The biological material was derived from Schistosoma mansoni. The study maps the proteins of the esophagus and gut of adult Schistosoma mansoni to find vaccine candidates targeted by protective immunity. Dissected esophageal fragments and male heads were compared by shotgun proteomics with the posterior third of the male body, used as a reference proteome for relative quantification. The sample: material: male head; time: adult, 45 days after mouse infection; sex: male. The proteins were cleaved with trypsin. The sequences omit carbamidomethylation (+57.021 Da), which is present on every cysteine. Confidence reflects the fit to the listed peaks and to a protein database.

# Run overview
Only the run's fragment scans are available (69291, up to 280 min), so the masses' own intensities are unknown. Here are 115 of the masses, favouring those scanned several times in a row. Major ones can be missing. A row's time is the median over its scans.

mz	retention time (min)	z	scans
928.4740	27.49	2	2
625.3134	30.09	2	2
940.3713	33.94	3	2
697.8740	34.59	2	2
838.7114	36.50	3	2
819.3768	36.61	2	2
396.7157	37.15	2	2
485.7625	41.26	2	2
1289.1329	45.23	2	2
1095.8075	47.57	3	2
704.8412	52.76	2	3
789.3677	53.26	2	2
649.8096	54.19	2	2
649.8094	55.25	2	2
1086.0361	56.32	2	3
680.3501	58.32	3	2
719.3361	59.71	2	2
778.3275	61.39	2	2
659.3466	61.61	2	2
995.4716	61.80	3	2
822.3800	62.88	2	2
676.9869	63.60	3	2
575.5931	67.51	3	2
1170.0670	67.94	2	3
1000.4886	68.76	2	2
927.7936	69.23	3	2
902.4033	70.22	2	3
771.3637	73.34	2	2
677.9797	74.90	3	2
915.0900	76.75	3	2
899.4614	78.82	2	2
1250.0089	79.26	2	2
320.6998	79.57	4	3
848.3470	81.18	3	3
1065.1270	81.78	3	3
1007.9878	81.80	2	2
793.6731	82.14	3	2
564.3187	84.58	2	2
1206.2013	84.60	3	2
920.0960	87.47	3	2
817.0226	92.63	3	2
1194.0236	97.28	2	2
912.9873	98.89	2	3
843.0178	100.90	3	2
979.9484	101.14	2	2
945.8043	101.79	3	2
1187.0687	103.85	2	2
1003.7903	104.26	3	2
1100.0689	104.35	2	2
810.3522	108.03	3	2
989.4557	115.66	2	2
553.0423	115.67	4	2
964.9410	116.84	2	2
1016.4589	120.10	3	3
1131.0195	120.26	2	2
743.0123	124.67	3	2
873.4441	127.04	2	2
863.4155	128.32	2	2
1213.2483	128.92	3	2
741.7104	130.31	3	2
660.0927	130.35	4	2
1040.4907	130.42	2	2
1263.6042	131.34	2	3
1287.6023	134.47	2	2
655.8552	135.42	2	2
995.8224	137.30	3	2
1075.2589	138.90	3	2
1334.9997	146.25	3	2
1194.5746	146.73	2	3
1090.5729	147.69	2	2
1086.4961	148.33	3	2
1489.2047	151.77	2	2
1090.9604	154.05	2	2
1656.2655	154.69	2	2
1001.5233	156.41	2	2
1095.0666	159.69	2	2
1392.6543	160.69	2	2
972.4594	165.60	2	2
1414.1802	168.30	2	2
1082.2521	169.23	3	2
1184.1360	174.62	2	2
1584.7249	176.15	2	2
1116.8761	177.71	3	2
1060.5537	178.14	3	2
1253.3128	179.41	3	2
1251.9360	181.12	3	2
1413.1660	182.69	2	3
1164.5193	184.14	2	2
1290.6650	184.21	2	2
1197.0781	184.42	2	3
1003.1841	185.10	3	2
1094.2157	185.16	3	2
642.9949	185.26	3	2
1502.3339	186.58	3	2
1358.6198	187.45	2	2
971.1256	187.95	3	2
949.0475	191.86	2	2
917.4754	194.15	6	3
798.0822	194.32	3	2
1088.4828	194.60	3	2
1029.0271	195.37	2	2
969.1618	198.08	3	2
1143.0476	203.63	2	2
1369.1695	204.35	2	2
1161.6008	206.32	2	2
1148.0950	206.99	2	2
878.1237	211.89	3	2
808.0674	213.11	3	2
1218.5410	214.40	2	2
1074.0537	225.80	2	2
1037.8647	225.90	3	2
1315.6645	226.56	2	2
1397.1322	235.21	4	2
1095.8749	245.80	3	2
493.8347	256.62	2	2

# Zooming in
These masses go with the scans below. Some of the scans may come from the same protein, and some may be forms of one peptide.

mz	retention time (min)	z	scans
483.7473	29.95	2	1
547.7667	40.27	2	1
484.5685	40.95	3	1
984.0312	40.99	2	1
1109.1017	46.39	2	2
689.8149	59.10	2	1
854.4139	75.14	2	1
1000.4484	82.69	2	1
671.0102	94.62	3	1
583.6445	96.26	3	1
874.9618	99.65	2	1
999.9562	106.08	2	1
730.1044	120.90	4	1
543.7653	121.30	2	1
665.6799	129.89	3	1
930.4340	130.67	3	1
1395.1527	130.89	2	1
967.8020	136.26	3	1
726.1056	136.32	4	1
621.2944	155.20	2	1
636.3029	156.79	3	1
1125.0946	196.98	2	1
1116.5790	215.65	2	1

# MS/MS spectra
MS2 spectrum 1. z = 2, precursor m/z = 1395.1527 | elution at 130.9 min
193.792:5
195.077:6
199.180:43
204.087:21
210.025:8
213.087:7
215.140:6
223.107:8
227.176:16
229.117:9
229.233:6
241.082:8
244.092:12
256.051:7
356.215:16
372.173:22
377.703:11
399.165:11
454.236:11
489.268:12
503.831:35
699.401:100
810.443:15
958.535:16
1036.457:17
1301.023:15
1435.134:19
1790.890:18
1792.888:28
Labelled peaks:
489.268 → y4
699.401 → y6
227.176 → b2
356.215 → b3
810.443 → y7-17
199.180 → a2
Hits:
1) LLEEWTEEDEQLM(ox)YHQPINEVK (prob. 0.60)
From: ATP synthase subunit b (G4VJX8), if the peptide is right

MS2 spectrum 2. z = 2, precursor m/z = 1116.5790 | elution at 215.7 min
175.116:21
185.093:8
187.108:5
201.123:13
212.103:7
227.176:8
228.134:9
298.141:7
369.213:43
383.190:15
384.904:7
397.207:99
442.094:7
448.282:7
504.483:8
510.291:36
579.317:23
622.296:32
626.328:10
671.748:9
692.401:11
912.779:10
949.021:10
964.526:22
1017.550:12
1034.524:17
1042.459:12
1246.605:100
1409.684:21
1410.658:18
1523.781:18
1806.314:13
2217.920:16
Labelled peaks:
175.116 → y1
622.296 → y5
1034.524 → y9
1246.605 → y11
1409.684 → y12
1017.550 → y18(2+)
298.141 → b3
397.207 → b4
510.291 → b5
579.317 → b6-18
692.401 → b7-18
369.213 → a4
187.108 → int SV
201.123 → int IS
227.176 → int LL
Hits:
1) (pyro)-QSVVISLLYPDIAIDEFGNR (prob. 0.90)
From: Cathepsin C (Q26563)

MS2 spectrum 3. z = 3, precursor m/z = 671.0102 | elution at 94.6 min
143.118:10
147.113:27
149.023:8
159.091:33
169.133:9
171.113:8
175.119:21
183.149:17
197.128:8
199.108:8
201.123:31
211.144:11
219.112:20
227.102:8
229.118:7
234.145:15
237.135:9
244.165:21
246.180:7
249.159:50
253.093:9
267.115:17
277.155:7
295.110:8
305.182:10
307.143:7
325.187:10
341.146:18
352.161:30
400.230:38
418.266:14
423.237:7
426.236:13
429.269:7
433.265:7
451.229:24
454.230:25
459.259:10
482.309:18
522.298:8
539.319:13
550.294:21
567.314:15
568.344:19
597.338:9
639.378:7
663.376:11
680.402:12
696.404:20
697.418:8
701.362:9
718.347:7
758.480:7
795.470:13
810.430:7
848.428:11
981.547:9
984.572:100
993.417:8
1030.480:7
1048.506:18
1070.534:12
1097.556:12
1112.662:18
Labelled peaks:
147.113 → y1
246.180 → y2
482.309 → y4
597.338 → y5
696.404 → y6
795.470 → y7
981.547 → y8
277.155 → b2
1030.480 → b8
249.159 → a2
352.161 → int VDH
451.229 → int VVDH
159.091 → imm. W
Hits:
1) YIQQHM(ox)VNWVVDHVVK (prob. 0.99)
From: ATP synthase subunit b (G4VJX8)

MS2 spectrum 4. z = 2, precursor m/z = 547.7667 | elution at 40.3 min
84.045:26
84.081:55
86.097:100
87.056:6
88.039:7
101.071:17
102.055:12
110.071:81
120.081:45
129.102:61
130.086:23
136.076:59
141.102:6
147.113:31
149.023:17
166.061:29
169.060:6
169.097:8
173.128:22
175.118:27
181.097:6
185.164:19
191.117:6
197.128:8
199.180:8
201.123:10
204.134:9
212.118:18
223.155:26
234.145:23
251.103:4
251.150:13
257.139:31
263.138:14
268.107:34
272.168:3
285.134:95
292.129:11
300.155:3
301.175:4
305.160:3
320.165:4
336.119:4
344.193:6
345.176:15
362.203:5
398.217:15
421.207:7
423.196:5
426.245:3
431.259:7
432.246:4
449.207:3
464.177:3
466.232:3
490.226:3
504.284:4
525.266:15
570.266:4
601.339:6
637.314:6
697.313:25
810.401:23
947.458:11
Labelled peaks:
147.113 → y1
234.145 → y2
362.203 → y3
525.266 → y4
263.138 → y4(2+)
697.313 → y6
810.401 → y7
947.458 → y8
285.134 → b2
398.217 → b3
570.266 → b5
129.102 → y1-18
130.086 → y1-17
344.193 → y3-18
345.176 → y3-17
257.139 → a2
223.155 → int HI-28
251.150 → int HI
292.129 → int YQ
336.119 → int GDY
423.196 → int HIGD
464.177 → int GDYQ
84.045 → imm. Q-17
84.081 → imm. K-17
86.097 → imm. L/I
88.039 → imm. D
101.071 → imm. Q
110.071 → imm. H
120.081 → imm. F
136.076 → imm. Y
Hits:
1) FHIGDYQSK (prob. 0.99)
From: Cathepsin C (Q26563)

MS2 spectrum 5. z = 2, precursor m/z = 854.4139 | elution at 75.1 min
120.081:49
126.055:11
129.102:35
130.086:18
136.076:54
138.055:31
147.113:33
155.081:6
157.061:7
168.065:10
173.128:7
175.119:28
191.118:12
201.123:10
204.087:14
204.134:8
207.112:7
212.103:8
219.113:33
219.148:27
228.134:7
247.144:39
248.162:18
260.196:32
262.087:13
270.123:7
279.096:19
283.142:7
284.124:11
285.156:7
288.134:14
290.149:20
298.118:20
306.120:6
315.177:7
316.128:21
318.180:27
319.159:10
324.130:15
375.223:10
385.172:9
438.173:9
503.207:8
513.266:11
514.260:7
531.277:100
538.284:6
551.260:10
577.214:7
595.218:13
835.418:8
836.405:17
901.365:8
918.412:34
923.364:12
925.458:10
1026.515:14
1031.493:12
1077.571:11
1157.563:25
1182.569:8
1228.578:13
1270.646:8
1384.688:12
Labelled peaks:
175.119 → y1
1026.515 → y9
1157.563 → y10
1270.646 → y11
1384.688 → y12
324.130 → b3
438.173 → b4
551.260 → b5
315.177 → y3-18
306.120 → b3-18
136.076 → imm. Y
Hits:
1) DAHNLMTTSQIYASR (prob. 0.90)
From: Proteasome assembly chaperone 2 (G4V7G3)

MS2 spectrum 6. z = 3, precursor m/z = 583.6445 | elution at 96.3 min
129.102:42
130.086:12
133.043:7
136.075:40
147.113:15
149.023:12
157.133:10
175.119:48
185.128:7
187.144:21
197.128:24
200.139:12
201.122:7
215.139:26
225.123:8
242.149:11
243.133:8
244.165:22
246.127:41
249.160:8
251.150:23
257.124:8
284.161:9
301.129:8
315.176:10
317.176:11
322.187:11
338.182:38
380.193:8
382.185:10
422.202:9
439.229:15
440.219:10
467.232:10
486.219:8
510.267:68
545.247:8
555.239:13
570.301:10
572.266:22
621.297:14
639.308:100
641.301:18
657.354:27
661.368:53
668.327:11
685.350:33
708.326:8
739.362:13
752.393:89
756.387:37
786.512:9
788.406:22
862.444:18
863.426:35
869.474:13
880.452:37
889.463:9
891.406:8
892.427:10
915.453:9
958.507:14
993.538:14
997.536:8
Labelled peaks:
175.119 → y1
338.182 → y2
439.229 → y3
510.267 → y4
639.308 → y5
752.393 → y6
880.452 → y7
993.538 → y8
200.139 → b2
572.266 → b5
685.350 → b6
756.387 → b7
869.474 → b8
997.536 → b9
422.202 → y3-17
621.297 → y5-18
862.444 → y7-18
863.426 → y7-17
555.239 → b5-17
668.327 → b6-17
739.362 → b7-17
657.354 → a6
157.133 → int IA-28
185.128 → int IA
215.139 → int LE-28
225.123 → int LE-18
242.149 → int LQ
243.133 → int LE
486.219 → int EENI
136.075 → imm. Y
Hits:
1) AKEENIALQLEATYR (prob. 0.98)
From: ATP synthase subunit b (G4VJX8)

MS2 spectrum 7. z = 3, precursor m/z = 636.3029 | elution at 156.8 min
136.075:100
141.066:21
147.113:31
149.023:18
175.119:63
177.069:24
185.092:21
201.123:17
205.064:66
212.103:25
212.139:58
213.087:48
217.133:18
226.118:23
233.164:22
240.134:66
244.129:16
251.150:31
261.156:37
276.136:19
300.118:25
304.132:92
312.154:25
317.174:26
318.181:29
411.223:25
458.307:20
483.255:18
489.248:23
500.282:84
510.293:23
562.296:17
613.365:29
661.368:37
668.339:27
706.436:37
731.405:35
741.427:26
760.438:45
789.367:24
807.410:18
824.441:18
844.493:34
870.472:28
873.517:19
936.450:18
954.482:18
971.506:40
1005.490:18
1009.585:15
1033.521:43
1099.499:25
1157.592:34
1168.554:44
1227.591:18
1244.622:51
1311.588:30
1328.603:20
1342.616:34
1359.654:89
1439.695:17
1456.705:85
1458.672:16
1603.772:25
Labelled peaks:
147.113 → y1
261.156 → y2
668.339 → y5
824.441 → y6
971.506 → y7
1157.592 → y8
1244.622 → y9
1359.654 → y10
1456.705 → y11
1603.772 → y12
205.064 → b2
304.132 → b3
244.129 → y2-17
807.410 → y6-17
954.482 → y7-17
1227.591 → y9-17
1342.616 → y10-17
141.066 → b2-64
240.134 → b3-64
177.069 → a2
276.136 → a3
185.092 → int PD-28
213.087 → int PD
300.118 → int PDS
789.367 → int PDSWFR
136.075 → imm. Y
Hits:
1) M(ox)GVFPDSWFRPFYNK (prob. 0.99)
From: ATP synthase subunit b (G4VJX8)

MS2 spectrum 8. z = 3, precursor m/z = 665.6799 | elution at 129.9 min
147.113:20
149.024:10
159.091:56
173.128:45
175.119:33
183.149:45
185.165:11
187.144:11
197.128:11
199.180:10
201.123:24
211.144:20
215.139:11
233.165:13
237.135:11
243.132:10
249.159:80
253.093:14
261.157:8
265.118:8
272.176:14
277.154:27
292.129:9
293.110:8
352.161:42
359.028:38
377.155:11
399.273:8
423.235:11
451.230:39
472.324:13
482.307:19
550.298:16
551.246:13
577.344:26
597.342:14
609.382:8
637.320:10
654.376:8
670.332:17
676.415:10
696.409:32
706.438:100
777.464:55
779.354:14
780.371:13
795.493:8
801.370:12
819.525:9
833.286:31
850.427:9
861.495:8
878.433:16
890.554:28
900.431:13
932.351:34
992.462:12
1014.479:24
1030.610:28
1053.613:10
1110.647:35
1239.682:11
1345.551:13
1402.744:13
Relative to scan 3, this peptide measures about 15.99 Da lighter. The peaks in common include that scan's b2, y1, y4, y5 and y6. Moved by the same mass: scan 3's b8 to 1014.479.
Labelled peaks:
147.113 → y1
173.128 → y3(2+)
482.307 → y4
597.342 → y5
696.409 → y6
277.154 → b2
670.332 → b5
801.370 → b6
900.431 → b7
1014.479 → b8
777.464 → y7-18
249.159 → a2
352.161 → int VDH
451.230 → int VVDH
159.091 → imm. W
Hits:
1) YIQQHMVNWVVDHVVK (prob. 0.99)
From: ATP synthase subunit b (G4VJX8)

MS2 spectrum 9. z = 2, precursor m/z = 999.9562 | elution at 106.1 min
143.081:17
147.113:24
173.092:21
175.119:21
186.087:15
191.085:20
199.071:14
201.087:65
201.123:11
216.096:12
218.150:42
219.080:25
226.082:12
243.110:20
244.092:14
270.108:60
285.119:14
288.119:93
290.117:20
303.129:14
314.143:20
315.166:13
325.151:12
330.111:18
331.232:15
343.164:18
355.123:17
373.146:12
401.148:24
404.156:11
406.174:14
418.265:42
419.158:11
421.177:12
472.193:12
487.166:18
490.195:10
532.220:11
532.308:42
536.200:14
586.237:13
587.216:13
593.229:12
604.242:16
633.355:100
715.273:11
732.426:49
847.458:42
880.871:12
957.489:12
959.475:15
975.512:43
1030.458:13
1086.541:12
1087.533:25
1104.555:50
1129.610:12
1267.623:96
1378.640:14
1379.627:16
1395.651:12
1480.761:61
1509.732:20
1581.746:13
Labelled peaks:
147.113 → y1
218.150 → y2
331.232 → y3
418.265 → y4
532.308 → y5
633.355 → y6
732.426 → y7
847.458 → y8
975.512 → y9
1104.555 → y10
1267.623 → y11
1509.732 → y13
201.087 → b2
288.119 → b3
419.158 → b4
490.195 → b5
604.242 → b6
201.123 → y2-17
957.489 → y9-18
1086.541 → y10-18
1087.533 → y10-17
1378.640 → y12-17
270.108 → b3-18
401.148 → b4-18
586.237 → b6-18
587.216 → b6-17
715.273 → b7-17
173.092 → a2
186.087 → int AN
191.085 → int SM-28
216.096 → int TN
219.080 → int SM
243.110 → int NQ
244.092 → int QD
285.119 → int TNS-18
290.117 → int SMA
303.129 → int TNS
314.143 → int ANQ
315.166 → int VTN
343.164 → int QDV
404.156 → int SMAN
406.174 → int NQY
536.200 → int YEQD
Hits:
1) AESMANQYEQDVTNSIAK (prob. 0.99)
From: ATP synthase subunit b (G4VJX8)

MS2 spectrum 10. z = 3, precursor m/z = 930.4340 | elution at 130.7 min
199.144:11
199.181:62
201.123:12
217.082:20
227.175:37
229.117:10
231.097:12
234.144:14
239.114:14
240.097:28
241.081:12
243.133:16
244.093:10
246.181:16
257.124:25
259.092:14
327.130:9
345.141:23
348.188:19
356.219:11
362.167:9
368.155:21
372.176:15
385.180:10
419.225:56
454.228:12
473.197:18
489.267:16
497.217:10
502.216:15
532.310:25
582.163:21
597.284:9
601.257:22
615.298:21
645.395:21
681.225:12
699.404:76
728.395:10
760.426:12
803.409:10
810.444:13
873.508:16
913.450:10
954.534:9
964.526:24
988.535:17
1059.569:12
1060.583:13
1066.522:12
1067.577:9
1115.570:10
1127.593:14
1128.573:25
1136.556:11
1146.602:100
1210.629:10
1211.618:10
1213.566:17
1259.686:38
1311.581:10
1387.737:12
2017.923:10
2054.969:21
Labelled peaks:
246.181 → y2
489.267 → y4
699.404 → y6
964.526 → y8
1127.593 → y9
2017.923 → y16
227.175 → b2
356.219 → b3
810.444 → y7-17
1210.629 → y10-64
2054.969 → y17-64
199.181 → a2
372.176 → int LEE
454.228 → int PINE
Hits:
1) LLEEWTEEDEQLM(ox)YHQPINEVK (prob. 0.90)
From: ATP synthase subunit b (G4VJX8)
Probable co-eluting peptide: SEQQQISADLDLIANSK, 2+, precursor 930.47. Ions: b2 217.082, y2 234.144, b3 345.141, y3 348.188, y4 419.225, b4 473.197, y5 532.310, b5 601.257, y6 645.395, y7 760.426, y8 873.508, y9 988.535, y10 1059.569, y11 1146.602, y12 1259.686, y13 1387.737

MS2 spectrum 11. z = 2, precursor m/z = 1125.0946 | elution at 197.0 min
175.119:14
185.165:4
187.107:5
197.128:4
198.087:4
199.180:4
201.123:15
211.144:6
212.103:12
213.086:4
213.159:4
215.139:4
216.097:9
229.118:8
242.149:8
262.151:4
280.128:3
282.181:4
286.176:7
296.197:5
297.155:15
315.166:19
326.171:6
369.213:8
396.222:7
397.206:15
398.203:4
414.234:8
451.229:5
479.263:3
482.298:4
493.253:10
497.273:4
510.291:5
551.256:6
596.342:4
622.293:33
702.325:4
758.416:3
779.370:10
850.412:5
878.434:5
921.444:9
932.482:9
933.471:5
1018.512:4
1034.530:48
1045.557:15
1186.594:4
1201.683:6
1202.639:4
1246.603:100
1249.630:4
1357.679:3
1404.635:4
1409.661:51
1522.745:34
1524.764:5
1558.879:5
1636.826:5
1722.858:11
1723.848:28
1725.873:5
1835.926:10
Compared with scan 2, the neutral mass is about 17.03 Da heavier. Shared peaks include scan 2's y1, y5, y9, y11 and y12. Shifted by that mass: scan 2's b3 to 315.166, b4 to 414.234.
Labelled peaks:
175.119 → y1
493.253 → y4
622.293 → y5
850.412 → y7
921.444 → y8
1034.530 → y9
1246.603 → y11
1409.661 → y12
1522.745 → y13
1722.858 → y15
1835.926 → y16
216.097 → b2
315.166 → b3
414.234 → b4
198.087 → b2-18
297.155 → b3-18
396.222 → b4-18
397.206 → b4-17
510.291 → b5-17
596.342 → b6-18
185.165 → int VI-28
187.107 → int SV
201.123 → int IS
213.086 → int PD
213.159 → int VI
229.118 → int DI
286.176 → int SVV
326.171 → int PDI
Hits:
1) QSVVISLLYPDIAIDEFGNR (prob. 0.99)
From: Cathepsin C (Q26563)

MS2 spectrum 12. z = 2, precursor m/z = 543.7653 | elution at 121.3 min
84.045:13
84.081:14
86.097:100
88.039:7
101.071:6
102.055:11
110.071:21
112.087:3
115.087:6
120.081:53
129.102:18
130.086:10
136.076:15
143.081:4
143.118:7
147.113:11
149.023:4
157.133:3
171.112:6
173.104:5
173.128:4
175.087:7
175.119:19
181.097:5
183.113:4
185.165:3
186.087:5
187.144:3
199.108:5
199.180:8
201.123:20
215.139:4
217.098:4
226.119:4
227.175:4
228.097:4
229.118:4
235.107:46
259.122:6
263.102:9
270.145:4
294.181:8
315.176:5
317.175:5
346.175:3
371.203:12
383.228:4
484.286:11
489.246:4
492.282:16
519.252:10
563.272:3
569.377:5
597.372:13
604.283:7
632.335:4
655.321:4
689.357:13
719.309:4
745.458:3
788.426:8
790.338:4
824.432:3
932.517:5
Labelled peaks:
147.113 → y1
294.181 → y2
492.282 → y4
824.432 → y7
263.102 → b2
129.102 → y1-18
130.086 → y1-17
88.039 → a1
235.107 → a2
346.175 → int FPT
84.081 → imm. K-17
120.081 → imm. F
Hits:
1) DFANFPTFK (prob. 0.99)
From: ATP synthase subunit b (G4VJX8)
Probable co-eluting peptide: RVDLLLEADENWR, 3+, precursor 543.62. Ions: y1 175.119, b3 371.203, b4 484.286, b5 597.372, y4 604.283, y5 719.309

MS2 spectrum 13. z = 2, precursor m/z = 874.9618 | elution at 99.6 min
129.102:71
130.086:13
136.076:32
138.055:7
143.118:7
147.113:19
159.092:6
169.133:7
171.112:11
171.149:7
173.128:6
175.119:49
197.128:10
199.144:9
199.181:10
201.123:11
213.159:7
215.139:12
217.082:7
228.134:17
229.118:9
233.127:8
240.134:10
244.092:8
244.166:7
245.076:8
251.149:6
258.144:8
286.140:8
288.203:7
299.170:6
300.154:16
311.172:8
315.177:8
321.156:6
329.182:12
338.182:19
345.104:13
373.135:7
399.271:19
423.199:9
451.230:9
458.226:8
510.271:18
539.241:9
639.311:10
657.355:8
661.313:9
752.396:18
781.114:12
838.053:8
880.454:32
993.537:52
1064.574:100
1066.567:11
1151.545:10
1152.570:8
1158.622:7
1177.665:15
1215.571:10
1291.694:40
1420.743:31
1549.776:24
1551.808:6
The same neutral mass as scan 6, in a different charge state, but 3 min later. The peaks in common include that scan's y1, y2, y4, y5, y6, y7 and y8.
Labelled peaks:
175.119 → y1
338.182 → y2
510.271 → y4
639.311 → y5
752.396 → y6
880.454 → y7
993.537 → y8
1064.574 → y9
1177.665 → y10
1291.694 → y11
1420.743 → y12
1549.776 → y13
329.182 → b3
458.226 → b4
321.156 → y2-17
311.172 → b3-18
228.134 → int NI
240.134 → int KE-18
244.092 → int EN
258.144 → int KE
299.170 → int NIA
373.135 → int EEN
136.076 → imm. Y
Hits:
1) AKEENIALQLEATYR (prob. 0.99)
From: ATP synthase subunit b (G4VJX8)

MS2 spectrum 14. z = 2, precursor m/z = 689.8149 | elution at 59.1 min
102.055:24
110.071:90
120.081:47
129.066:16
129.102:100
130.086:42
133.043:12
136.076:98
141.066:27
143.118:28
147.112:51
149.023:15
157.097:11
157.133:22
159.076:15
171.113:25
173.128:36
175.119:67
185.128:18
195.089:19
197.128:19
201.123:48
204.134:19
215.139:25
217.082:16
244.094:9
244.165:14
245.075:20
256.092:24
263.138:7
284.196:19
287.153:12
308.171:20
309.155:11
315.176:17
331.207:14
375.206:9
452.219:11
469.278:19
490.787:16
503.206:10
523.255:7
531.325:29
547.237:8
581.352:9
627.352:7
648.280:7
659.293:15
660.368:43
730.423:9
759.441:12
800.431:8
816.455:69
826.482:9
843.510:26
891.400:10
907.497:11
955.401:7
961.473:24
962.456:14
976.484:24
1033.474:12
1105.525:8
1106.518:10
Labelled peaks:
175.119 → y1
331.207 → y3
531.325 → y5
660.368 → y6
759.441 → y7
816.455 → y8
976.484 → y9
1105.525 → y10
159.076 → b2
141.066 → b2-18
256.092 → b3-18
102.055 → imm. E
133.043 → imm. C(cam)
1106.518 → y10 13C
Hits:
1) GTDECGVESLGVR (prob. 0.99)
From: Cathepsin C (Q26563)

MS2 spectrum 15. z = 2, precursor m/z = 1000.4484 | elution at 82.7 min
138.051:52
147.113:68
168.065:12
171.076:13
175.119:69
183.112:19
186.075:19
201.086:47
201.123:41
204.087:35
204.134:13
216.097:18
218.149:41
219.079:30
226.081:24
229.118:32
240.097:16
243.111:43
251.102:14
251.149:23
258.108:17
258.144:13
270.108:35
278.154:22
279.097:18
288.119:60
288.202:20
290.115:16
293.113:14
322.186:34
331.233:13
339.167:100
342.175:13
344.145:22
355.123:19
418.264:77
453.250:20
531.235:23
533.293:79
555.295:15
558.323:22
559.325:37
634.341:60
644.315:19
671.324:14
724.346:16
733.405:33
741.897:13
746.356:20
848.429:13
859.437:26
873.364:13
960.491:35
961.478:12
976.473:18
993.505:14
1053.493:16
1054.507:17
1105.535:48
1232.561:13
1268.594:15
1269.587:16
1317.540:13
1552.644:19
Relative to scan 9, this peptide measures about 0.98 Da heavier. Recurring here: scan 9's b2, b3, y1, y2, y3 and y4. Shifted by that mass: scan 9's y5 to 533.293, y6 to 634.341, y7 to 733.405, y8 to 848.429, y10 to 1105.535.
Labelled peaks:
147.113 → y1
218.149 → y2
331.233 → y3
418.264 → y4
533.293 → y5
634.341 → y6
733.405 → y7
848.429 → y8
1105.535 → y10
1268.594 → y11
201.086 → b2
288.119 → b3
201.123 → y2-17
270.108 → b3-18
290.115 → int SMA
1269.587 → y11 13C
Hits:
1) AESMANQYEQDVTN(deam)SIAK (prob. 0.99)
From: ATP synthase subunit b (G4VJX8)

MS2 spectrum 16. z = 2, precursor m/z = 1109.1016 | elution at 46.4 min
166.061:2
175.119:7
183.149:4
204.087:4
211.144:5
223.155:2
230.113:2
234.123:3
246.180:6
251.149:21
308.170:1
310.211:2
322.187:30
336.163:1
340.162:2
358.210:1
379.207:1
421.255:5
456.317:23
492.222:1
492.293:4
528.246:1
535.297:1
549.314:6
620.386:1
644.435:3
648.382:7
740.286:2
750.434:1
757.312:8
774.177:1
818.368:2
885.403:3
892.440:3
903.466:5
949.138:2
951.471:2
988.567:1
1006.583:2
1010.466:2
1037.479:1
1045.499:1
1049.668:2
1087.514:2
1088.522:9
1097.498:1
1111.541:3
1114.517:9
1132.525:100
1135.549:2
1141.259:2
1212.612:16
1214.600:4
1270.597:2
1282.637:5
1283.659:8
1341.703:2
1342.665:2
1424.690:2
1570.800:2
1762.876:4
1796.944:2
Labelled peaks:
246.180 → y2
456.317 → y4
1212.612 → y11
1796.944 → y17
251.149 → b2
322.187 → b3
421.255 → b4
492.293 → b5
549.314 → b6
648.382 → b7
223.155 → a2
620.386 → a7
308.170 → int HAV
310.211 → int PIV
340.162 → int PNQ
358.210 → int TQK
379.207 → int HAVA
Hits:
1) LHAVAGVTQKPNQSTNDPIVK (prob. 0.90)
From: ATP synthase subunit b (G4VJX8)

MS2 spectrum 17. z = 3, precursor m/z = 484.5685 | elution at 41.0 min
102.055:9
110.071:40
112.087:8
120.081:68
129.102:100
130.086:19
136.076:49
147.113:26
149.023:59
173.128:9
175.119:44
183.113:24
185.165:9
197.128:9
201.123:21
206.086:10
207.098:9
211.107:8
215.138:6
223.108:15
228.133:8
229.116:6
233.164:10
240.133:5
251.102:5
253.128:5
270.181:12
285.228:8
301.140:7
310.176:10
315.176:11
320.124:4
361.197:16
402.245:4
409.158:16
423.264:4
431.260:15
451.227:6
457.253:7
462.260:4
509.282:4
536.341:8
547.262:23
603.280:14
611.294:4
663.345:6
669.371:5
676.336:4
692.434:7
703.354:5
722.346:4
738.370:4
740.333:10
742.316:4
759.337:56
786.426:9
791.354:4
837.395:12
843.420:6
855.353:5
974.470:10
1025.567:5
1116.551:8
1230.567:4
Labelled peaks:
175.119 → y1
361.197 → y2
547.262 → y4
759.337 → y6
974.470 → y8
228.133 → b2
742.316 → y6-17
211.107 → b2-17
676.336 → b6-17
102.055 → imm. E
112.087 → imm. R-17
136.076 → imm. Y
Hits:
1) LNSYSKPDGEWR (prob. 0.99)
From: Single-strand binding protein (A0A3Q0KRK1)

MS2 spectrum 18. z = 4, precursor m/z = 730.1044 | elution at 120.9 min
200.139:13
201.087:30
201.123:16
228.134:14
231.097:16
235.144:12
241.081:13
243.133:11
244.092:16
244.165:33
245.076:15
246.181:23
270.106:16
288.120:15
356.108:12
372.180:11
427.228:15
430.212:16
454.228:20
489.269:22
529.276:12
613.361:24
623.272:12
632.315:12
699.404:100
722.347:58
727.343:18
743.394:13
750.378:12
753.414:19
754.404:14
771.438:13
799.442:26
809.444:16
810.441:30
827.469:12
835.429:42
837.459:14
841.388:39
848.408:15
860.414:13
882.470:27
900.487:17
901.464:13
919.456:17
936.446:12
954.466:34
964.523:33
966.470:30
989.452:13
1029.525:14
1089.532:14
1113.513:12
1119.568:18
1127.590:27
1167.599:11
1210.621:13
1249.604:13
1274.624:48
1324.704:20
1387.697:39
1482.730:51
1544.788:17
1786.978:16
Against scan 10, this peptide measures about 128.11 Da heavier. The peaks in common include that scan's y2, y4, y6, y8 and y9.
Labelled peaks:
246.181 → y2
489.269 → y4
699.404 → y6
827.469 → y7
964.523 → y8
1127.590 → y9
1274.624 → y10
1387.697 → y11
613.361 → b5
799.442 → b6
900.487 → b7
1029.525 → b8
848.408 → b20(3+)
809.444 → y7-18
810.441 → y7-17
1210.621 → y10-64
936.446 → y15-17(2+)
882.470 → b7-18
771.438 → a6
372.180 → int LEE
454.228 → int PINE
Hits:
1) KLLEEWTEEDEQLM(ox)YHQPINEVK (prob. 0.99)
From: ATP synthase subunit b (G4VJX8)

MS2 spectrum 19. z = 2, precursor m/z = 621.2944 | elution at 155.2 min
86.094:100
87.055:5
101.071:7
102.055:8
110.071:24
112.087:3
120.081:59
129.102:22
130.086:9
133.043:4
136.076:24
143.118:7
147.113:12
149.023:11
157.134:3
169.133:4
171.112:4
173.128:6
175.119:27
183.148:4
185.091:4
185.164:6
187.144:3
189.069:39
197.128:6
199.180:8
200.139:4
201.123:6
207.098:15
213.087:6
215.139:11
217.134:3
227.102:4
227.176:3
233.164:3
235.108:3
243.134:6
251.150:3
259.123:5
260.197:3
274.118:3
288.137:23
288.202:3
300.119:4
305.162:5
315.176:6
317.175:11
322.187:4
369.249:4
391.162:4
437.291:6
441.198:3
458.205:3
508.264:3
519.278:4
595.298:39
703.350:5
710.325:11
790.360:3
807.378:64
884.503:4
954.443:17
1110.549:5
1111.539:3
Labelled peaks:
175.119 → y1
322.187 → y2
508.264 → y3
595.298 → y4
710.325 → y5
807.378 → y6
954.443 → y7
189.069 → b2
288.137 → b3
305.162 → y2-17
185.091 → int PD-28
213.087 → int PD
274.118 → int SW
300.119 → int PDS
112.087 → imm. R-17
120.081 → imm. F
Hits:
1) MGVFPDSWFR (prob. 0.99)
From: ATP synthase subunit b (G4VJX8)

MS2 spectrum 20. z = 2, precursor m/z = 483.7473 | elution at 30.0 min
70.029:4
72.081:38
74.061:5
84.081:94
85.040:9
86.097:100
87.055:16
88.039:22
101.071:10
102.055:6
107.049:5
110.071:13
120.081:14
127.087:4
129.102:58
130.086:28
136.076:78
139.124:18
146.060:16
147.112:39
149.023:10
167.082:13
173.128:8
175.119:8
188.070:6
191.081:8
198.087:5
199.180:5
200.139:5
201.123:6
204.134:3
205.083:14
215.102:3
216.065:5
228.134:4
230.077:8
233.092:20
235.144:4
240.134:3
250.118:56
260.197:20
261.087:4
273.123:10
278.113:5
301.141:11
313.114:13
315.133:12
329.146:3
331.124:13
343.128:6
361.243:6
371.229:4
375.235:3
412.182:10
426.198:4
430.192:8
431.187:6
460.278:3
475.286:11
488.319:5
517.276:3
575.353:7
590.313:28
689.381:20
Labelled peaks:
147.112 → y1
260.197 → y2
361.243 → y3
475.286 → y4
590.313 → y5
689.381 → y6
278.113 → b2
129.102 → y1-18
130.086 → y1-17
261.087 → b2-17
87.055 → a1
250.118 → a2
215.102 → int VD
230.077 → int DN
313.114 → int DNT-18
329.146 → int VDN
331.124 → int DNT
430.192 → int VDNT
72.081 → imm. V
74.061 → imm. T
84.081 → imm. K-17
86.097 → imm. L/I
88.039 → imm. D
136.076 → imm. Y
Hits:
1) NYVDNTIK (prob. 0.99)
From: ATP synthase subunit b (G4VJX8)

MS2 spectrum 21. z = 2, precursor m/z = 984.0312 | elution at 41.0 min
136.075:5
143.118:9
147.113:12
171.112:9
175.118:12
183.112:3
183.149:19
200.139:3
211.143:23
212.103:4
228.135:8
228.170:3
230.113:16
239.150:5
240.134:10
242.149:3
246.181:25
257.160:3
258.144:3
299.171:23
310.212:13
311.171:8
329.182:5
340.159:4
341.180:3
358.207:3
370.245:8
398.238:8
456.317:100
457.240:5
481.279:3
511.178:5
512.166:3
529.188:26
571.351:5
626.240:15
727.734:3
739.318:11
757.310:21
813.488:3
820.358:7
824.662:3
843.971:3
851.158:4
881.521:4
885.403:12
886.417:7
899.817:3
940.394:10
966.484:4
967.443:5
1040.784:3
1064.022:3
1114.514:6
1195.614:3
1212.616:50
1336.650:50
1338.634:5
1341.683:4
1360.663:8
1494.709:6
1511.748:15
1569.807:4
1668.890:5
Compared with scan 16, the neutral mass is about 250.14 Da lighter. Shared peaks include scan 16's y2, y4 and y11. Shifted by that mass: that scan's b4 to 171.112 (b2 here), b5 to 242.149 (b3 here), b6 to 299.171 (b4 here), b7 to 398.238 (b5 here).
Labelled peaks:
147.113 → y1
246.181 → y2
456.317 → y4
1212.616 → y11
1569.807 → y14
1668.890 → y15
171.112 → b2
242.149 → b3
299.171 → b4
398.238 → b5
1511.748 → b15
228.170 → y2-18
481.279 → b6-18
1494.709 → b15-17
143.118 → a2
370.245 → a5
183.149 → int PI-28
211.143 → int PI
212.103 → int PN
228.135 → int VAG
230.113 → int TQ
240.134 → int GVT-18
257.160 → int QK
258.144 → int GVT
310.212 → int PIV
311.171 → int VTQ-18
329.182 → int VTQ
340.159 → int PNQ
358.207 → int TQK
Hits:
1) AVAGVTQKPNQSTNDPIVK (prob. 0.99)
From: ATP synthase subunit b (G4VJX8)

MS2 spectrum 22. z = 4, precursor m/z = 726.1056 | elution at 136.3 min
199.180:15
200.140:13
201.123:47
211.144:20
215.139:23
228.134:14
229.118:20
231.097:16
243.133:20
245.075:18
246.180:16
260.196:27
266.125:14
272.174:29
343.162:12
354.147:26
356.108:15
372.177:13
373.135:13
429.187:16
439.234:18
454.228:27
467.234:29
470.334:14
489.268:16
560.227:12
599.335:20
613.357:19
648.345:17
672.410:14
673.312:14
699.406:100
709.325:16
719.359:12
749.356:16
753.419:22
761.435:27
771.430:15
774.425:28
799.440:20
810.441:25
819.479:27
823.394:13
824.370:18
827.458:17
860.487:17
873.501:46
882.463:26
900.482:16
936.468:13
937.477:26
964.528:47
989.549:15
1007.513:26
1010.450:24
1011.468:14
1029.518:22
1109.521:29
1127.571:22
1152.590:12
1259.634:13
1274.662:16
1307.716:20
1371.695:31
Compared with scan 18, the neutral mass is about 16.00 Da lighter. Recurring here: scan 18's b7, b8, y2, y4, y6, y7, y8 and y9. Moved by the same mass: that scan's y11 to 1371.695.
Labelled peaks:
246.180 → y2
489.268 → y4
699.406 → y6
827.458 → y7
964.528 → y8
1127.571 → y9
1371.695 → y11
613.357 → b5
799.440 → b6
900.482 → b7
1029.518 → b8
810.441 → y7-17
882.463 → b7-18
343.162 → int NEV
372.177 → int LEE
373.135 → int DEQ
429.187 → int YHQ
454.228 → int PINE
560.227 → int MYHQ
Hits:
1) KLLEEWTEEDEQLMYHQPINEVK (prob. 0.99)
From: ATP synthase subunit b (G4VJX8)

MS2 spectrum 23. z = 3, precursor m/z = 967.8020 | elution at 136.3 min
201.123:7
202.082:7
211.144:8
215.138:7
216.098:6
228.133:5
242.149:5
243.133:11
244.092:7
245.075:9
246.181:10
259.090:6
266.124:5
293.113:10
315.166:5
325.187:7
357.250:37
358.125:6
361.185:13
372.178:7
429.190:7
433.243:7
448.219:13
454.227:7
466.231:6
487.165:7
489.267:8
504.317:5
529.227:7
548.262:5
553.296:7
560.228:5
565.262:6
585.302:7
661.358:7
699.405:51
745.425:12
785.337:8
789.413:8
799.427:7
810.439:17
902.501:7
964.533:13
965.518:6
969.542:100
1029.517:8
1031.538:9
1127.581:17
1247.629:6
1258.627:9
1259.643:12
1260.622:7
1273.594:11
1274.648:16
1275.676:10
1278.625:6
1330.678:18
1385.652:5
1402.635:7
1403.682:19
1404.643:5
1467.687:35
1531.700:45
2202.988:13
The same neutral mass as scan 22, in a different charge state and at about the same time. Recurring here: that scan's b6, b8, y2, y4, y6, y8 and y9.
Labelled peaks:
246.181 → y2
489.267 → y4
699.405 → y6
964.533 → y8
1127.581 → y9
1258.627 → y10
799.427 → b6
1029.517 → b8
1273.594 → b10
1402.635 → b11
2202.988 → b17
810.439 → y7-17
325.187 → int PIN
372.178 → int LEE
429.190 → int YHQ
454.227 → int PINE
553.296 → int PINEV
560.228 → int MYHQ
Hits:
1) KLLEEWTEEDEQLMYHQPINEVK (prob. 0.90)
From: ATP synthase subunit b (G4VJX8)

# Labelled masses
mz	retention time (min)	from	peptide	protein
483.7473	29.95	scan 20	NYVDNTIK	ATP synthase subunit b (G4VJX8)
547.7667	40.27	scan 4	FHIGDYQSK	Cathepsin C (Q26563)
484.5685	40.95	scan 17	LNSYSKPDGEWR	Single-strand binding protein (A0A3Q0KRK1)
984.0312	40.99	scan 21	AVAGVTQKPNQSTNDPIVK	ATP synthase subunit b (G4VJX8)
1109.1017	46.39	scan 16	LHAVAGVTQKPNQSTNDPIVK	ATP synthase subunit b (G4VJX8)
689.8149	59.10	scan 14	GTDECGVESLGVR	Cathepsin C (Q26563)
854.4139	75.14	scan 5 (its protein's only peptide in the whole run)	DAHNLMTTSQIYASR	Proteasome assembly chaperone 2 (G4V7G3) (rests on one peptide)
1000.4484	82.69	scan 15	AESMANQYEQDVTN(deam)SIAK	ATP synthase subunit b (G4VJX8)
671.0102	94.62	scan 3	YIQQHM(ox)VNWVVDHVVK	ATP synthase subunit b (G4VJX8)
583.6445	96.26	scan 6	AKEENIALQLEATYR	ATP synthase subunit b (G4VJX8)
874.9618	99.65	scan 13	AKEENIALQLEATYR	ATP synthase subunit b (G4VJX8)
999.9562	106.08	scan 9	AESMANQYEQDVTNSIAK	ATP synthase subunit b (G4VJX8)
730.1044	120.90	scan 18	KLLEEWTEEDEQLM(ox)YHQPINEVK	ATP synthase subunit b (G4VJX8)
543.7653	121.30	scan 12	DFANFPTFK	ATP synthase subunit b (G4VJX8)
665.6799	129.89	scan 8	YIQQHMVNWVVDHVVK	ATP synthase subunit b (G4VJX8)
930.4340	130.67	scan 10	LLEEWTEEDEQLM(ox)YHQPINEVK	ATP synthase subunit b (G4VJX8)
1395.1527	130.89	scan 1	LLEEWTEEDEQLM(ox)YHQPINEVK (uncertain)	ATP synthase subunit b (G4VJX8), if the peptide is right
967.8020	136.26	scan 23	KLLEEWTEEDEQLMYHQPINEVK	ATP synthase subunit b (G4VJX8)
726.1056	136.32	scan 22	KLLEEWTEEDEQLMYHQPINEVK	ATP synthase subunit b (G4VJX8)
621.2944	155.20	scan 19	MGVFPDSWFR	ATP synthase subunit b (G4VJX8)
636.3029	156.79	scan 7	M(ox)GVFPDSWFRPFYNK	ATP synthase subunit b (G4VJX8)
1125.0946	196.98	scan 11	QSVVISLLYPDIAIDEFGNR	Cathepsin C (Q26563)
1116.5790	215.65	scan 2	(pyro)-QSVVISLLYPDIAIDEFGNR	Cathepsin C (Q26563)

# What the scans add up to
- Scans 2, 4, 11 and 14: 3 peptides of Cathepsin C (Q26563). These scans cover residues 37-45, 54-73 and 437-449 of its 454 residues.
- Scans 3, 6, 7, 8, 9, 10, 12, 13, 15, 16, 18, 19, 20, 21, 22 and 23: 11 peptides of ATP synthase subunit b (G4VJX8). These scans cover residues 26-64, 78-86, 96-110, 162-192, 210-224 and 251-266 of its 297 residues. Scan 1 may belong here too.